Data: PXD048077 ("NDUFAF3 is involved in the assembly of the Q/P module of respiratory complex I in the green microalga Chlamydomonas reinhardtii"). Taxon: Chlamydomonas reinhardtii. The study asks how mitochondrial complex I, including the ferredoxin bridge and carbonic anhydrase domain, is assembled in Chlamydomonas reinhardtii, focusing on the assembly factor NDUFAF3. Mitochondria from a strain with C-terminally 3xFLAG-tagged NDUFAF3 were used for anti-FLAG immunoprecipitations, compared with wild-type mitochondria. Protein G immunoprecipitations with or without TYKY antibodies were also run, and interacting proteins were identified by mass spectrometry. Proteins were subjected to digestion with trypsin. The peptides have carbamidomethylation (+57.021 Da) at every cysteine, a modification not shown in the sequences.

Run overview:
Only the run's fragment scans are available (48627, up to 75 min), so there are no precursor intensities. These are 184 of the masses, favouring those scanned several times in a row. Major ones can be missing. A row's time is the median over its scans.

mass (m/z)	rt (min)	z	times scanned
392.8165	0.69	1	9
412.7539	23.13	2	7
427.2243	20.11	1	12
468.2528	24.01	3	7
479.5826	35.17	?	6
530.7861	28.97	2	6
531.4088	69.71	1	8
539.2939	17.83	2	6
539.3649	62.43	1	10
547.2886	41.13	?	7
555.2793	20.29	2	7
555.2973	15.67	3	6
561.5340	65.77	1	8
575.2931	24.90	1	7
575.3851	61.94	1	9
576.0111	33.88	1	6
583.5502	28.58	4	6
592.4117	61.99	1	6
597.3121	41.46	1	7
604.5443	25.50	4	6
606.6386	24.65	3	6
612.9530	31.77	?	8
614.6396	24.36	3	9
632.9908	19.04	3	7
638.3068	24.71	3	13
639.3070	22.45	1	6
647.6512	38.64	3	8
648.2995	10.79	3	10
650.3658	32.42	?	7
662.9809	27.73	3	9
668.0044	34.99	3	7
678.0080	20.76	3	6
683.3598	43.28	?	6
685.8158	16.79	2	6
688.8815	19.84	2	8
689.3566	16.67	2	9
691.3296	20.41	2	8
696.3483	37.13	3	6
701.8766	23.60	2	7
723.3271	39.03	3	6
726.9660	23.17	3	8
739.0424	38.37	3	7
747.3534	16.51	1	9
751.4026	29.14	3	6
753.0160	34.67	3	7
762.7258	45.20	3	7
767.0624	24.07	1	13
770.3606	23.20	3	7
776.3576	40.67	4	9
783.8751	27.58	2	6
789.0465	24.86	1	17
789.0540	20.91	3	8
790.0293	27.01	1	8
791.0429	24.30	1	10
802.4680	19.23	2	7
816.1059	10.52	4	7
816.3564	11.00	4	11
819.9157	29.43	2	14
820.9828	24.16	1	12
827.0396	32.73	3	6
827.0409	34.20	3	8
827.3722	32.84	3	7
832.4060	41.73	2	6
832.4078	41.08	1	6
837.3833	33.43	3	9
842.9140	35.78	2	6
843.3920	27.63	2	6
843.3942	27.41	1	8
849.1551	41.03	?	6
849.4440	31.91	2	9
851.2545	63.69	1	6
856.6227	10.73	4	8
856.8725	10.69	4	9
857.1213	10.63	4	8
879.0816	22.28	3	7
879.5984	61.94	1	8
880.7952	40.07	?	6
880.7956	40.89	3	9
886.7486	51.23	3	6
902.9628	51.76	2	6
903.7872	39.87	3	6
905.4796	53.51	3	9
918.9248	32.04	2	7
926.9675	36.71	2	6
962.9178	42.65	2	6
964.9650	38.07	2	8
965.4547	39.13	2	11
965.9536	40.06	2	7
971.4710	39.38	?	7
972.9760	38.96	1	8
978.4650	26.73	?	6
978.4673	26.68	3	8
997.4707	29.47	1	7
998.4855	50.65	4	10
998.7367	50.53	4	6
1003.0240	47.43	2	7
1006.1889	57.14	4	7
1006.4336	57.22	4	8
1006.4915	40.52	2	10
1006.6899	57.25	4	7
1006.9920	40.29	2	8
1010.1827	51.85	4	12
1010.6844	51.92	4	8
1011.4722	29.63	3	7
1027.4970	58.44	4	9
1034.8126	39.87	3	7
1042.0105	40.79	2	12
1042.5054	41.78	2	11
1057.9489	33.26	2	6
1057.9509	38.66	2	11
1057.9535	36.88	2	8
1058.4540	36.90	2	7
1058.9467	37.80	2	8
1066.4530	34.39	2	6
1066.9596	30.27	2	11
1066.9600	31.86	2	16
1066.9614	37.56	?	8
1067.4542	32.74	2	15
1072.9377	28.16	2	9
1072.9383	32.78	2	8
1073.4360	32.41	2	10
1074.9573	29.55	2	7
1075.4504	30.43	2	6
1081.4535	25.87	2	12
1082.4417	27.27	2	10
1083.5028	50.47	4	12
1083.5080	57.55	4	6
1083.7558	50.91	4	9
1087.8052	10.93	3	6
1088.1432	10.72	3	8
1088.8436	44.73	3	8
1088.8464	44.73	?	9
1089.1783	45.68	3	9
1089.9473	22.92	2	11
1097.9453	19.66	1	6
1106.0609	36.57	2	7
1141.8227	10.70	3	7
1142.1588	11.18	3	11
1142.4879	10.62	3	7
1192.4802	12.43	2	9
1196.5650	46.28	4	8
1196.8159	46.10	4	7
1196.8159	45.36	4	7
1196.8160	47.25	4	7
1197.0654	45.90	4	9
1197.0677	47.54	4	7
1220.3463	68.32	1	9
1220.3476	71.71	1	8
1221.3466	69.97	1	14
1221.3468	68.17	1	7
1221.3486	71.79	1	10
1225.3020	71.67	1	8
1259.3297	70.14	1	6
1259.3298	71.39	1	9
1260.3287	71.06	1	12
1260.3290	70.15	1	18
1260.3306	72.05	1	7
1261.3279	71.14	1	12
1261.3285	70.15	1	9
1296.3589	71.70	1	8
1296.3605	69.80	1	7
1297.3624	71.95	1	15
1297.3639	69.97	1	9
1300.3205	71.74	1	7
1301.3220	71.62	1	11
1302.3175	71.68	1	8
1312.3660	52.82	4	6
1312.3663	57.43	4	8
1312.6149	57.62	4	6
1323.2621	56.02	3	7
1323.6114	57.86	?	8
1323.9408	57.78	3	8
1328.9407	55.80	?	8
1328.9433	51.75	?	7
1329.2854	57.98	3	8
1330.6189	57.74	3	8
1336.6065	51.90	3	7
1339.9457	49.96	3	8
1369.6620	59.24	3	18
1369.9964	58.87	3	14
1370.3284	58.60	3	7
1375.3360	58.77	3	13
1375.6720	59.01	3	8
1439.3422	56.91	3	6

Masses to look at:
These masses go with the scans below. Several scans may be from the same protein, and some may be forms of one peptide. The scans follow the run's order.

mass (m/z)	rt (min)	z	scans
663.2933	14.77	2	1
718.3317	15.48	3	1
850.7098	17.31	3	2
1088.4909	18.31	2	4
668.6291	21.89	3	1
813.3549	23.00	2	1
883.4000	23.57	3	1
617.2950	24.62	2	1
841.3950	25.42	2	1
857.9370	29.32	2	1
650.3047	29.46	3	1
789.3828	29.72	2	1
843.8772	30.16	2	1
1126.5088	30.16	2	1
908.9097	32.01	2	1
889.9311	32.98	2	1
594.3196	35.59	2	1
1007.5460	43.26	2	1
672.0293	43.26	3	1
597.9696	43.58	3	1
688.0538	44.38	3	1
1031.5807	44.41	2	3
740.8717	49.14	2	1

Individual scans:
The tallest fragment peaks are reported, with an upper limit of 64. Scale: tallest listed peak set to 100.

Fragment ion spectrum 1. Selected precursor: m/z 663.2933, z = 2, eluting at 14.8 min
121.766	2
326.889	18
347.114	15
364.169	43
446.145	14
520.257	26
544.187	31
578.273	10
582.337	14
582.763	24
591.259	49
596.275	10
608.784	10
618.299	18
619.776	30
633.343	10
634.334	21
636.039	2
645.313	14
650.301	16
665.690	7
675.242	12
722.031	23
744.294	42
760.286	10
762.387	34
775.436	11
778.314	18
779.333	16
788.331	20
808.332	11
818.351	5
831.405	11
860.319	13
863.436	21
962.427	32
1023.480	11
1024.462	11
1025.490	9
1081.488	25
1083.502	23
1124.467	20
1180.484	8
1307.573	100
Peaks accounted for: y11^2 = 591.26; y3 = 364.17; y7 = 762.39; b10 = 962.43; y12^2 = 619.78; y5 = 520.26; y11-NH3^2 = 582.76; y8 = 863.44; b8-H2O = 788.33; b7-H2O = 675.24; y9 = 1023.48; y6 = 633.34
Proposed peptide: SGTGCTEIGVCGK, 99%

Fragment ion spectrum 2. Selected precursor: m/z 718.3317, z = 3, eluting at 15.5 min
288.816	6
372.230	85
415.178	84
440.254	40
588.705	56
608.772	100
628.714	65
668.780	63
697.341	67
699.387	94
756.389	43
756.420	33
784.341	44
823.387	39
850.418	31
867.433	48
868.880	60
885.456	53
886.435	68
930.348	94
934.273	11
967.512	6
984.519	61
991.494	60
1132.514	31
Peaks accounted for: y8 = 699.39; b13 = 930.35; y4 = 372.23; y11 = 984.52; y24^2 = 991.49; y10 = 885.46; y10-H2O = 867.43; y9 = 756.39; y11-NH3 = 967.51
Proposed peptide: GGGGASGGGDAGEPAAVEGAAGQPAGK, 60%

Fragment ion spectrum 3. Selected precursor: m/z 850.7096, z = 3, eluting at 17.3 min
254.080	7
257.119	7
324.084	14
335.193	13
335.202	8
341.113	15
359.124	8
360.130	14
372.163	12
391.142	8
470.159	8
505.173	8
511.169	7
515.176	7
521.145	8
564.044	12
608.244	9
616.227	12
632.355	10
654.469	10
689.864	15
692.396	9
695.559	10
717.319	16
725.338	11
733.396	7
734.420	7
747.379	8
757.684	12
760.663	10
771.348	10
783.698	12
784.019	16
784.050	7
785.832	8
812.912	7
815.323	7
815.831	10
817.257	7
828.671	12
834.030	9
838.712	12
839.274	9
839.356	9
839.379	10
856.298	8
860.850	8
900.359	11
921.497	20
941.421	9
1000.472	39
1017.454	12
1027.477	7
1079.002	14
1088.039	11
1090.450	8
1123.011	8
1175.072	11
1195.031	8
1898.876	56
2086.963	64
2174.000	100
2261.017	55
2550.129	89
Peaks accounted for: y20 = 2174.00; parent = 2550.13; y19 = 2086.96; y17 = 1898.88; y21 = 2261.02; y18^2 = 1000.47; y9 = 921.50; y13^2 = 689.86; y20-NH3^2 = 1079.00; y3 = 335.19; b17-H2O^2 = 900.36; y6 = 632.36; b15^2 iso1 = 815.83; y17-NH3^2 = 941.42; int(CNMD) = 521.15; y14^2 = 747.38; b4-H2O = 359.12; b15^2 = 815.32; y15^2 = 812.91; y7 = 733.40
Proposed peptide: DSSSSSTCNMDTEKVSTTPTVSTK, 99%

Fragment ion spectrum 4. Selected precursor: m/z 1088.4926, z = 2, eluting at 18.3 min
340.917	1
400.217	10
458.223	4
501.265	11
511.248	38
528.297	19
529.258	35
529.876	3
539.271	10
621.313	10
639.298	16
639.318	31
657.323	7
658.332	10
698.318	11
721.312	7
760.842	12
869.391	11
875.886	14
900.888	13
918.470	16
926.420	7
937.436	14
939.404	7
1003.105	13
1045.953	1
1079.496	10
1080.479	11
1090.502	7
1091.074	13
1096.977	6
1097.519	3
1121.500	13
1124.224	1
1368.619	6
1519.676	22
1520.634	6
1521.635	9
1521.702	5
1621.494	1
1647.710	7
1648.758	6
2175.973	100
Peaks accounted for: parent = 2175.97; b5-H2O = 511.25; b5 = 529.26; b6-H2O = 639.32; y15 = 1519.68; y11 = 1121.50; a5 = 501.27; b8 = 869.39; parent-H2O^2 = 1079.50; y16 = 1647.71; y7 = 721.31; b9 = 926.42; b6 = 657.32; y18^2 = 939.40; b13 = 1368.62; int(QVET) = 458.22
Proposed peptide: AQVETQPDGELAESSADDASR, 90%

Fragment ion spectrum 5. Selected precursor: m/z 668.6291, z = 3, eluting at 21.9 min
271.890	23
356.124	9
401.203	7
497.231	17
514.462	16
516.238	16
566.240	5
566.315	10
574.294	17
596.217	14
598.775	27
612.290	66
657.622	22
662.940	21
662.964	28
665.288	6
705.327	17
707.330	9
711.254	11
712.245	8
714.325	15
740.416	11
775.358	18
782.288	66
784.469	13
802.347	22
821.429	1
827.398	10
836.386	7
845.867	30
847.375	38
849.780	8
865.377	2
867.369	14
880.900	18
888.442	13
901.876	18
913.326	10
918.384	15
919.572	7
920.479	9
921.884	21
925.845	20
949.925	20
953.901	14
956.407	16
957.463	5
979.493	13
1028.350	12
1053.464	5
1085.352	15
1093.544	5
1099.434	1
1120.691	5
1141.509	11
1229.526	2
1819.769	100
Peaks accounted for: y14 = 1819.77; y13^2 = 845.87; parent-NH3^3 = 662.96; y12^2 = 802.35; b7 = 775.36; y14-NH3^2 = 901.88; b5 = 516.24; y7 = 956.41; b8 = 888.44; b4 = 401.20; y5 = 665.29; y9 = 1229.53; y8-NH3 = 1099.43
Proposed peptide: ALESDKMLCYQCEQTK, 90%

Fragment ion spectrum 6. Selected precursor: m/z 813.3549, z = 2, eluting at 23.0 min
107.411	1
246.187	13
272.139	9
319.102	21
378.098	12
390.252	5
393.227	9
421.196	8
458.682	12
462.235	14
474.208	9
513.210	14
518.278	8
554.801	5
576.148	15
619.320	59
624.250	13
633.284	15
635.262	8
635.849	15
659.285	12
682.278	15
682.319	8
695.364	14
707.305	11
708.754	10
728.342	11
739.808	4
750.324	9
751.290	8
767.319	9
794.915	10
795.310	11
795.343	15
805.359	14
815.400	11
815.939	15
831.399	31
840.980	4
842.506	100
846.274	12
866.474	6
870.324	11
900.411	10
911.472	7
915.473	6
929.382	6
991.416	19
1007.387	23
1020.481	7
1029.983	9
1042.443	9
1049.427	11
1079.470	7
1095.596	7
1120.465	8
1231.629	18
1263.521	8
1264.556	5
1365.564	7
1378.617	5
Peaks accounted for: y5 = 619.32; y7 = 831.40; b10 = 1007.39; y8 = 991.42; y12-NH3^2 = 659.29; b8 = 795.31; y3 = 393.23; y11 = 1263.52; y14^2 = 739.81
Proposed peptide: FSGAGQSCPDPEAFR, 90%

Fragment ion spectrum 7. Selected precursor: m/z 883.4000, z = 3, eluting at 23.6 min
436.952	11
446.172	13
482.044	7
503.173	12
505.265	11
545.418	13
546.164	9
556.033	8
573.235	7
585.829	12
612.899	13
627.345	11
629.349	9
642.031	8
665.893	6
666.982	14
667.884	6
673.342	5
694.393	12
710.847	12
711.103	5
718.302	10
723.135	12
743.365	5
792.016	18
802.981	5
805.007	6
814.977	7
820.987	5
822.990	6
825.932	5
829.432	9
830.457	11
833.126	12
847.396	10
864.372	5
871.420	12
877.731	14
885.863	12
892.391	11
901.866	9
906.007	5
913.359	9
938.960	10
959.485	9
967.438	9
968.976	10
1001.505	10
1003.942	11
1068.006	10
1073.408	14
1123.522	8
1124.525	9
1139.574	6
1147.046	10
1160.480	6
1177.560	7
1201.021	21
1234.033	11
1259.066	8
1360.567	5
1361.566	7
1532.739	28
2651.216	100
Peaks accounted for: b14 = 1532.74; b20^2 = 1201.02; parent-NH3^3 = 877.73; y4 = 505.27; y14-NH3^2 = 901.87; b8 = 829.43; y21^2 = 1259.07; y18^2 = 1123.52; y10 iso1 = 1361.57; y10 = 1360.57
Proposed peptide: MAEANKALESDKMLCYQCEQTK, 90%

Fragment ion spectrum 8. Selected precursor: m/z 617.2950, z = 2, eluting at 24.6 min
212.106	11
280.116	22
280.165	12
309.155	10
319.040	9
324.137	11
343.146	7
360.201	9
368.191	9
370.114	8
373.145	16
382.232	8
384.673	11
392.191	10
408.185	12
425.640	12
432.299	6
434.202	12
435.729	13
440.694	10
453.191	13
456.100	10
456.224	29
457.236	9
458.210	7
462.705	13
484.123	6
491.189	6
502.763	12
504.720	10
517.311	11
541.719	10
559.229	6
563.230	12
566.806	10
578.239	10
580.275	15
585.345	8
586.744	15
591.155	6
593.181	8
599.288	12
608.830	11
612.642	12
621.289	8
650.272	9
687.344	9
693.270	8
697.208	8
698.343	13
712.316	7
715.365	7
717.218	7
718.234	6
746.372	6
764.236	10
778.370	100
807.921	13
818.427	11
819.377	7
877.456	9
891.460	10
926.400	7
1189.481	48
Peaks accounted for: y7 = 778.37; b5 = 456.22; y5 = 580.28; b3 = 212.11; y3 = 392.19; y8 = 891.46; b4 = 343.15
Proposed peptide: GGPMLPTSTNMK, 90%

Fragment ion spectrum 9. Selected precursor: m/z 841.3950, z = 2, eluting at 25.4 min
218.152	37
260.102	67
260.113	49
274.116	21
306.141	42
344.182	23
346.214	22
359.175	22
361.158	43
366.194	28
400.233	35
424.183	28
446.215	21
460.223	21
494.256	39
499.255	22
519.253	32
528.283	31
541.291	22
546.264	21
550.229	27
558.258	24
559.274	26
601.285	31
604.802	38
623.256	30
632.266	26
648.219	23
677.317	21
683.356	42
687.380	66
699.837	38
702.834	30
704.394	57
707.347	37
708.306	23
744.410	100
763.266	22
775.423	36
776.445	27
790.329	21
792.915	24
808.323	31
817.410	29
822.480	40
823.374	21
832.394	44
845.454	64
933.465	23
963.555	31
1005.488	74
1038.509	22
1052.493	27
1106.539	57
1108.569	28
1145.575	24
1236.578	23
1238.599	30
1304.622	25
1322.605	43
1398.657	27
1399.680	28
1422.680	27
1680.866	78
Peaks accounted for: none made
Proposed peptide: unknown
Seems to contain ions of: MQVSETCTGPMLQAK [z=2] - y2 = 218.15; b3 = 359.18; y7 = 744.41; y8 = 845.45; y9 = 1005.49; y10 = 1106.54; y12 = 1322.61

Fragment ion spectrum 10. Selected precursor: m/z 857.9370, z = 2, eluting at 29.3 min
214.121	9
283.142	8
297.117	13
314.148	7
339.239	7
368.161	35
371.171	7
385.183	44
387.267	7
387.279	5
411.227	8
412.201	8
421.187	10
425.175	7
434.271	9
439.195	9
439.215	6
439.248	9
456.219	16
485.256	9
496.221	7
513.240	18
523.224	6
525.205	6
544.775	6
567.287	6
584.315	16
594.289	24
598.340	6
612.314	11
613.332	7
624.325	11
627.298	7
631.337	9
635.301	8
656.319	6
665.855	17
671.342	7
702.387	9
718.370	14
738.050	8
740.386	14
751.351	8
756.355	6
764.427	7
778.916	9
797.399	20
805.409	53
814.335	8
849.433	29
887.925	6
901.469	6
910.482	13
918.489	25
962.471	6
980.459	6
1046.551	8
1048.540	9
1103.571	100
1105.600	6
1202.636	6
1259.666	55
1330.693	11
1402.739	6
Peaks accounted for: y10 = 1103.57; y12 = 1259.67; y7 = 805.41; b5 = 385.18; b5-NH3 = 368.16; parent-NH3^2 = 849.43; y8 = 918.49; b8-H2O = 594.29; b10 = 797.40; b7 = 513.24; y13^2 = 665.86; a8 = 584.32; b6 = 456.22; y6 = 718.37; b4-NH3 = 297.12; b11 = 910.48; y13 = 1330.69; b8 = 612.31; y5 = 631.34; b6-NH3 = 439.20; int(GVG) = 214.12; y9 = 1046.55; b7-NH3 = 496.22; y3 = 387.27; b4 = 314.15; y5-H2O = 613.33; y11 = 1202.64; y8-NH3 = 901.47
Proposed peptide: GAANAAGVGQLSSDELVR, 99%

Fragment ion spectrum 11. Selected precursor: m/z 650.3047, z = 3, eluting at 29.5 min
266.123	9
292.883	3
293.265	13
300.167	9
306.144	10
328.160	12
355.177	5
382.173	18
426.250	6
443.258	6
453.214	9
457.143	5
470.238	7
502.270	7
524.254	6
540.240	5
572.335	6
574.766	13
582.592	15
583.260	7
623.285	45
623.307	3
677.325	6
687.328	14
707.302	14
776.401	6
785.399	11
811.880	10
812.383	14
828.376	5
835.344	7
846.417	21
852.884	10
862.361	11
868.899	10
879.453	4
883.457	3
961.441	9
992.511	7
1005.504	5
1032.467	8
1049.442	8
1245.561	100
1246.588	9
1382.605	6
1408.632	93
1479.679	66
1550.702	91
Peaks accounted for: y10 = 1245.56; y11 = 1408.63; y13 = 1550.70; y12 = 1479.68; y10^2 = 623.29; b5-NH3 = 382.17; y9^2 = 574.77; b4 = 328.16; int(AAY) = 306.14; a4 = 300.17; b6-NH3 = 453.21; y8 = 1049.44; y6 = 835.34; b6 = 470.24; b7-NH3 = 524.25; int(PVDVEH) = 677.33
Proposed peptide: AAANAAAYPVDVEHSFCR, 90%

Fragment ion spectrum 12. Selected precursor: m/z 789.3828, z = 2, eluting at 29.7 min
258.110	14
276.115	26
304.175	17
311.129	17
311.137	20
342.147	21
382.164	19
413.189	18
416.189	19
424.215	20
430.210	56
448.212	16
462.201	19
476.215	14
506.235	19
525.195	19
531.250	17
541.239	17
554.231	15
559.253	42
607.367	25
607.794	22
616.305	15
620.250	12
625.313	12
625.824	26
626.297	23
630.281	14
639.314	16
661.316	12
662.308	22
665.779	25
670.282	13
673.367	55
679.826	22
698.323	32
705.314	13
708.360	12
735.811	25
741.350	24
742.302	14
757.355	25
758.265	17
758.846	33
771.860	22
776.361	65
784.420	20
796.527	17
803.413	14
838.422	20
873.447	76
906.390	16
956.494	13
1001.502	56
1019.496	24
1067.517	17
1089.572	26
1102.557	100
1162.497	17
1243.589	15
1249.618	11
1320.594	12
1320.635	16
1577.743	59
Peaks accounted for: y10 = 1102.56; y8 = 873.45; b7 = 776.36; y9 = 1001.50; y6 = 673.37; b5-H2O = 559.25; b3-H2O = 311.14; b10 = 1162.50; y12 = 1320.64; y11-H2O^2 = 616.31; b2 = 258.11; b4 = 476.22; b6 = 705.31; y11^2 = 625.31; y11 = 1249.62
Proposed peptide: EQAFTQAEQELAGR, 99%

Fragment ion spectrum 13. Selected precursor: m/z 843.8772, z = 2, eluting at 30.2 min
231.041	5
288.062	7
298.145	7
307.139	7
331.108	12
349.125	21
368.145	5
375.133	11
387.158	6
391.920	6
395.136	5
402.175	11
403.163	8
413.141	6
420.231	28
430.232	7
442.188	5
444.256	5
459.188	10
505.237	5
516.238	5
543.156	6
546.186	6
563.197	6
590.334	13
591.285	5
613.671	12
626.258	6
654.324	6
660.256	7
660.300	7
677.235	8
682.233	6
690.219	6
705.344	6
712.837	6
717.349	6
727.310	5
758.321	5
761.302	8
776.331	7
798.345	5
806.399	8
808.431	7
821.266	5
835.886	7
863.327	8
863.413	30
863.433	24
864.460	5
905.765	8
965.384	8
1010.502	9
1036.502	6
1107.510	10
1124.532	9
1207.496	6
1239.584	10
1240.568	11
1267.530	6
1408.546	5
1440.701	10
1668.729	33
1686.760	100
Peaks accounted for: parent = 1686.76; y3 = 420.23; y8 = 863.43; y5 = 590.33; b3-H2O = 331.11; y11 = 1239.58; y10-NH3 = 1107.51; y10 = 1124.53; y9 = 1010.50; y7 = 806.40; b9-NH3 = 965.38; b8-H2O = 863.33; y2 = 307.14; b12 = 1267.53
Proposed peptide: CSTVDNFGTDGIICK, 99%

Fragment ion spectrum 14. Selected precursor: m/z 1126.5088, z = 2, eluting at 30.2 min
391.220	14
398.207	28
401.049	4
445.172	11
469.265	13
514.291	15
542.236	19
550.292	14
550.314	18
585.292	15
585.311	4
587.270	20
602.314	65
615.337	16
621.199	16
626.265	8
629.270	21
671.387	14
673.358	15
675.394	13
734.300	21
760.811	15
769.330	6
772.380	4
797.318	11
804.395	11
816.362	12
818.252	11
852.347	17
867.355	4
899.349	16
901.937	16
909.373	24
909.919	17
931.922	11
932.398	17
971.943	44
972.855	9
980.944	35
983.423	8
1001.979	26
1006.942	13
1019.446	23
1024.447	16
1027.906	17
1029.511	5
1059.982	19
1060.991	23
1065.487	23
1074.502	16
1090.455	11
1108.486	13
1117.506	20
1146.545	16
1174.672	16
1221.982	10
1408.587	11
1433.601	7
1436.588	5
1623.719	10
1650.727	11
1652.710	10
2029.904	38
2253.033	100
Peaks accounted for: y6 = 602.31; b18-H2O^2 = 971.94; b19-H2O = 2029.90; b18^2 = 980.94; int(PNVS) = 398.21; y10 = 1019.45; b20-NH3^2 = 1065.49; parent-H2O^2 = 1117.51; b19^2 = 1024.45; b10 = 1146.55; y6-NH3 = 585.29; b5 = 514.29; y7 = 673.36; y4 = 391.22; y8-NH3 = 816.36; b15 = 1650.73; b7 = 772.38
Proposed peptide: TLLEGEESRMSGECAPNVSVS, 90%

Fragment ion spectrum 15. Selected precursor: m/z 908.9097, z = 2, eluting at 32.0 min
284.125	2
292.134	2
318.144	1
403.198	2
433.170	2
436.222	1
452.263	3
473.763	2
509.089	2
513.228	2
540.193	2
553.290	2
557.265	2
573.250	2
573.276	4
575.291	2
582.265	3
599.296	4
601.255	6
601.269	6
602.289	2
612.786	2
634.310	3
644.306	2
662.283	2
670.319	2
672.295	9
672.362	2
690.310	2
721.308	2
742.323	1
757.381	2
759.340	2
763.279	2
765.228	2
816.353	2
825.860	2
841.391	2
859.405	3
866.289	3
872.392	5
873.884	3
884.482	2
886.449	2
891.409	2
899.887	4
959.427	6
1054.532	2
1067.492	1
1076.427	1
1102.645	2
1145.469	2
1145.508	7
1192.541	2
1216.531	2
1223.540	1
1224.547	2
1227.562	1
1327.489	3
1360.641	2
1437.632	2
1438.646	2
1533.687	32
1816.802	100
Peaks accounted for: parent = 1816.80; y14 = 1533.69; b7 = 672.30; y10 = 1145.51; b6 = 601.26; parent-H2O^2 = 899.89; y5 = 599.30; y5-NH3 = 582.27; y10^2 = 573.25; y6 = 670.32; y15-NH3^2 = 816.35; y12^2 = 690.31; int(DPGY) = 433.17; b3 = 284.13; b8 = 759.34; a7 = 644.31; y11 = 1216.53; int(PGY) = 318.14; y4 = 436.22
Proposed peptide: APDPGYASVCEAYGGFR, 99%

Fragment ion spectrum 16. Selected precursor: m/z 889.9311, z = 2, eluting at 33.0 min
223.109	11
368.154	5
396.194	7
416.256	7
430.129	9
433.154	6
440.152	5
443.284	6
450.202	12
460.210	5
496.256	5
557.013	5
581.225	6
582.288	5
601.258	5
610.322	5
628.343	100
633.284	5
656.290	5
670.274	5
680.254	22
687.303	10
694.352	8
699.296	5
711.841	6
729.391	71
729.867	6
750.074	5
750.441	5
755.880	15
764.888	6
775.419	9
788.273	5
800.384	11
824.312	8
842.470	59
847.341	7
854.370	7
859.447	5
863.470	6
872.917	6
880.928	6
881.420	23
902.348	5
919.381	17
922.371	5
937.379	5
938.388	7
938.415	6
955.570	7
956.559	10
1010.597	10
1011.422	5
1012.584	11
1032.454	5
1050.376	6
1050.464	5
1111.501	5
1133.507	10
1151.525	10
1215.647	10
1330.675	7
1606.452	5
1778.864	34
Peaks accounted for: y5 = 628.34; y6 = 729.39; y7 = 842.47; parent = 1778.86; parent-NH3^2 = 881.42; b6 = 680.25; b9-H2O = 919.38; y14-H2O^2 = 755.88; b4 = 450.20; a2 = 223.11; y9 = 1012.58; b11-H2O = 1133.51; b11 = 1151.53; b8 = 824.31; y3 = 416.26; y8 = 955.57; y14^2 = 764.89; parent-H2O^2 = 880.93; b10-H2O = 1032.45; b10 = 1050.46; b9 = 937.38; y5-H2O = 610.32
Proposed peptide: SYAQDDSGLLTPDQLR, 99%

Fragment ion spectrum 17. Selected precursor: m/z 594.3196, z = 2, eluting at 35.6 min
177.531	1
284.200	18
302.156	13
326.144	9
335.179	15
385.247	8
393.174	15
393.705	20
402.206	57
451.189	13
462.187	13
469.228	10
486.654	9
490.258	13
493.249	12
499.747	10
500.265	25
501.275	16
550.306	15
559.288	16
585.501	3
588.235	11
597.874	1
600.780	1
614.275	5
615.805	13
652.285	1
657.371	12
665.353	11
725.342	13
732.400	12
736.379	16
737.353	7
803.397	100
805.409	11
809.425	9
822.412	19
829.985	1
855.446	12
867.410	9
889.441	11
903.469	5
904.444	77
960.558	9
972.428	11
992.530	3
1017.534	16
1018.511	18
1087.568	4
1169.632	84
Peaks accounted for: y7 = 803.40; y8 = 904.44; y7^2 = 402.21; y9-H2O^2 = 500.27; b3 = 284.20; y5-H2O = 559.29; y9 = 1017.53; y3 = 335.18; int(IMG) = 302.16; b4 = 385.25
Proposed peptide: AVLTPEEIMGK, 90%

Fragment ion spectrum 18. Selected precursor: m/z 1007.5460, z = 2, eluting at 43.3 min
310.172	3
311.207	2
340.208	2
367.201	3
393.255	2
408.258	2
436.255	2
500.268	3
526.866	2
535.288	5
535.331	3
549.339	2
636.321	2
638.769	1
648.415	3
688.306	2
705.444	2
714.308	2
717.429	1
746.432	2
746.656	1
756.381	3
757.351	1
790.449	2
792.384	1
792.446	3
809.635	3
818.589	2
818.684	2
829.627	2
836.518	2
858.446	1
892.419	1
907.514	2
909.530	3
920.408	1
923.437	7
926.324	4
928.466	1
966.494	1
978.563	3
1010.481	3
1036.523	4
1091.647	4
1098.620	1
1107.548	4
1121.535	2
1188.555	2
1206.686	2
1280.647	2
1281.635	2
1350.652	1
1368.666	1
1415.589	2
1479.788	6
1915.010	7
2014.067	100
Peaks accounted for: parent = 2014.07; y7 = 923.44; y18 = 1915.01; b15 = 1479.79; y4 = 535.29; b12 = 1091.65; y8 = 1036.52; y9 = 1107.55; b11 = 978.56; y2 = 310.17; b6 = 535.33; b7 = 648.42; int(PAGPIL) = 549.34; int(PAGPI) = 436.26; b10 = 907.51; y6 = 792.38; b8-H2O = 717.43
Proposed peptide: VPAGPILSTAAIMQEPQYK, 99%

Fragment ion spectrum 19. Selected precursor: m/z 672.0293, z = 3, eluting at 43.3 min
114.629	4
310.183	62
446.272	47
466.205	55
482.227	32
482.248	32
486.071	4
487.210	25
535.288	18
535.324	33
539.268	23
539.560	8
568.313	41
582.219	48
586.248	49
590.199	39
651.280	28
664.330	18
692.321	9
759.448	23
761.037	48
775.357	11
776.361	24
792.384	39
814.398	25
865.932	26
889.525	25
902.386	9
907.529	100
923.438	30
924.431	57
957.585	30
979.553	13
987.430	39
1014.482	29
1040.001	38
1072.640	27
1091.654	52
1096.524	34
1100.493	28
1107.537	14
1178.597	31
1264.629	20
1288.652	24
Same neutral mass as scan 18, in a different charge state and at about the same time. The peaks in common include scan 18's b6, b10, b12, y4, y6, y7 and y9.
Peaks accounted for: b10 = 907.53; b12 = 1091.65; y6 = 792.38; b6 = 535.32; y10 = 1178.60; y7 = 923.44; b10-H2O = 889.53; y5 = 664.33; y4 = 535.29; y9 = 1107.54; y6-NH3 = 775.36
Proposed peptide: VPAGPILSTAAIMQEPQYK, 90%

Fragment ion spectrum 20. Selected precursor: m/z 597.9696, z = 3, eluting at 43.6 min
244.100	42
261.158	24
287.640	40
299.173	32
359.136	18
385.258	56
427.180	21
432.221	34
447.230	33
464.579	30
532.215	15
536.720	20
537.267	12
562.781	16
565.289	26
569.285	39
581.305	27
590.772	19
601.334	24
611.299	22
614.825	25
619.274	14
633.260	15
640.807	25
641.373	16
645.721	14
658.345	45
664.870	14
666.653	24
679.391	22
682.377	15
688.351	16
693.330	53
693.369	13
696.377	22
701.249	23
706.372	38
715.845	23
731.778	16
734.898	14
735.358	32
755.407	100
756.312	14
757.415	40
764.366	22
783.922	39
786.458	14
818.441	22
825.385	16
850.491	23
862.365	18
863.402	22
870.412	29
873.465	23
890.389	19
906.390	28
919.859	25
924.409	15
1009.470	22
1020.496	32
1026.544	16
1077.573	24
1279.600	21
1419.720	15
Peaks accounted for: y7 = 755.41; y3 = 385.26; y6 = 658.35; b8-H2O = 906.39; y5 = 601.33; b2 = 261.16; y8-H2O = 850.49; y10 = 1026.54; b8 = 924.41; b5 = 619.27
Proposed peptide: IFDQDFGTLPGTDLPR, 99%

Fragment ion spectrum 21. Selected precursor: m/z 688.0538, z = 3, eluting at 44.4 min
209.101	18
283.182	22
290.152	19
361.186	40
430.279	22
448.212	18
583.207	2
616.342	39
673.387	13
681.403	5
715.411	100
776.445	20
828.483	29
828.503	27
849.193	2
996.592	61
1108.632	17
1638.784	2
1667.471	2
Peaks accounted for: y7 = 715.41; y10 = 996.59; b4 = 361.19; y6 = 616.34; y8 = 828.50; y4 = 430.28; b3 = 290.15
Proposed peptide: AFAAAAPAVAPQPALVGELAAR, 90%

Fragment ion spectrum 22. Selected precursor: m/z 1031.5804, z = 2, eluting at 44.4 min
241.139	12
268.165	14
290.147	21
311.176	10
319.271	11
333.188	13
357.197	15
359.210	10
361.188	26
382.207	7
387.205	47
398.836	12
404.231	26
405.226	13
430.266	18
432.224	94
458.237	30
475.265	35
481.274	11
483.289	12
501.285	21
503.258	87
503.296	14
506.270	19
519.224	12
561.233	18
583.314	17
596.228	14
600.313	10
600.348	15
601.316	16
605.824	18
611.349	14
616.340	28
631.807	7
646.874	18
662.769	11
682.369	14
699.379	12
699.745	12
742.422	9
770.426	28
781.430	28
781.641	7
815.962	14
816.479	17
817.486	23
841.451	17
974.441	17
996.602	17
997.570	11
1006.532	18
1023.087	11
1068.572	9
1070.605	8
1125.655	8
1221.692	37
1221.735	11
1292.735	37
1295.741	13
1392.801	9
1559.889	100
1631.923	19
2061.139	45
The same neutral mass as scan 21, at another charge and at about the same time. Shared peaks include that scan's b3, b4, y6 and y10.
Peaks accounted for: y16 = 1559.89; b5 = 432.22; b6 = 503.26; y12 = 1221.69; y13 = 1292.74; a6 = 475.27; y6 = 616.34; b9 = 770.43; a5 = 404.23; b4 = 361.19; b3 = 290.15; y13^2 = 646.87; b10 = 841.45; y10 = 996.60; int(PAV) = 268.17; y12^2 = 611.35; y17^2 = 815.96; b7 = 600.31; a9 = 742.42
Proposed peptide: AFAAAAPAVAPQPALVGELAAR, 90%

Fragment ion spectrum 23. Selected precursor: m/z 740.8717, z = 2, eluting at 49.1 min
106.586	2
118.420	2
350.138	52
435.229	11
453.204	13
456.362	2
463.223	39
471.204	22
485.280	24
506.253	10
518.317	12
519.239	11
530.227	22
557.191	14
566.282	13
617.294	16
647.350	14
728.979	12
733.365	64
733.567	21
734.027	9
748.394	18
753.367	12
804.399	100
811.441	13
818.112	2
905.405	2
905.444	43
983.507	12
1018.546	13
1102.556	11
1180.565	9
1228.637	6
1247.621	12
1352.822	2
Peaks accounted for: y7 = 804.40; y6 = 733.37; b3 = 350.14; y8 = 905.44; b4 = 463.22; b7 = 748.39; y9 = 1018.55; a4 = 435.23; y11-H2O = 1228.64
Proposed peptide: YADLLTAWETAAR, 90%

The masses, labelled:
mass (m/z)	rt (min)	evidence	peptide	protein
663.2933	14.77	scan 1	SGTGCTEIGVCGK	Uncharacterized protein (A8J091)
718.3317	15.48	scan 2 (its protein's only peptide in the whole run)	GGGGASGGGDAGEPAAVEGAAGQPAGK (uncertain)	Uncharacterized protein (A0A2K3DDS6), if the peptide is right (rests on one peptide)
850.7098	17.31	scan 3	DSSSSSTCNMDTEKVSTTPTVSTK	Uncharacterized protein (A0A2K3DJ22)
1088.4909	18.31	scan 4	AQVETQPDGELAESSADDASR	Uncharacterized protein (A0A2K3CST5)
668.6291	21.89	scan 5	ALESDKMLCYQCEQTK	Uncharacterized protein (A8J091)
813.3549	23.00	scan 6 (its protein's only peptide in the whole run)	FSGAGQSCPDPEAFR	Protein kinase domain-containing protein (A0A2K3E6U6) (rests on one peptide)
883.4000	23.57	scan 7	MAEANKALESDKMLCYQCEQTK	Uncharacterized protein (A8J091)
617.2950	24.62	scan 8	GGPMLPTSTNMK	1,3-beta-glucan synthase (A0A2K3CZX6)
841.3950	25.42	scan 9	no label	-
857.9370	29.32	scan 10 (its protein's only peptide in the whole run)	GAANAAGVGQLSSDELVR	Uncharacterized protein (A0A2K3CNW5) (rests on one peptide)
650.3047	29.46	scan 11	AAANAAAYPVDVEHSFCR	Uncharacterized protein (A0A2K3CST5)
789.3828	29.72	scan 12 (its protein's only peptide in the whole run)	EQAFTQAEQELAGR	Small ribosomal subunit protein mS23 (A8IW03) (rests on one peptide)
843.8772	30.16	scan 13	CSTVDNFGTDGIICK	Uncharacterized protein (A0A2K3DJ22)
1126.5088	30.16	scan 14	TLLEGEESRMSGECAPNVSVS	-
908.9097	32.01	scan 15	APDPGYASVCEAYGGFR	Uncharacterized protein (A0A2K3DHT0)
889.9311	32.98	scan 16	SYAQDDSGLLTPDQLR	EF-hand domain-containing protein (A8HNF2)
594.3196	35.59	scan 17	AVLTPEEIMGK	1,3-beta-glucan synthase (A0A2K3CZX6)
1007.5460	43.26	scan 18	VPAGPILSTAAIMQEPQYK	Uncharacterized protein (A0A2K3DHT0)
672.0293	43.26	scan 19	VPAGPILSTAAIMQEPQYK	Uncharacterized protein (A0A2K3DHT0)
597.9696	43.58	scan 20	IFDQDFGTLPGTDLPR	Uncharacterized protein (A8J091)
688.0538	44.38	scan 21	AFAAAAPAVAPQPALVGELAAR	Uncharacterized protein (A0A2K3DXQ3)
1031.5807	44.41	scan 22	AFAAAAPAVAPQPALVGELAAR	Uncharacterized protein (A0A2K3DXQ3)
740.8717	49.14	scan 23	YADLLTAWETAAR	Uncharacterized protein (A0A2K3CST5)

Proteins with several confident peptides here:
- Scans 1, 5, 7 and 20: 4 peptides of Uncharacterized protein (CHLRE_09g393543v5, A8J091). These scans cover residues 66-100 and 537-552 of its 654 residues.
- Scans 3 and 13: 2 peptides of Uncharacterized protein (CHLRE_07g321400v5, A0A2K3DJ22). These scans cover residues 443-457 and 604-627 of its 1914 residues.
- Scans 4, 11 and 23: 3 peptides of Uncharacterized protein (CHLRE_16g650700v5, A0A2K3CST5). These scans cover residues 38-58, 523-535 and 821-838 of its 883 residues.
- Scans 8 and 17: 2 peptides of 1,3-beta-glucan synthase (CHLRE_13g574900v5, A0A2K3CZX6). These scans cover residues 994-1004 and 1089-1100 of its 3592 residues.
- Scans 15, 18 and 19: 2 peptides of Uncharacterized protein (CHLRE_08g377150v5, A0A2K3DHT0). These scans cover residues 181-197 and 371-389 of its 457 residues.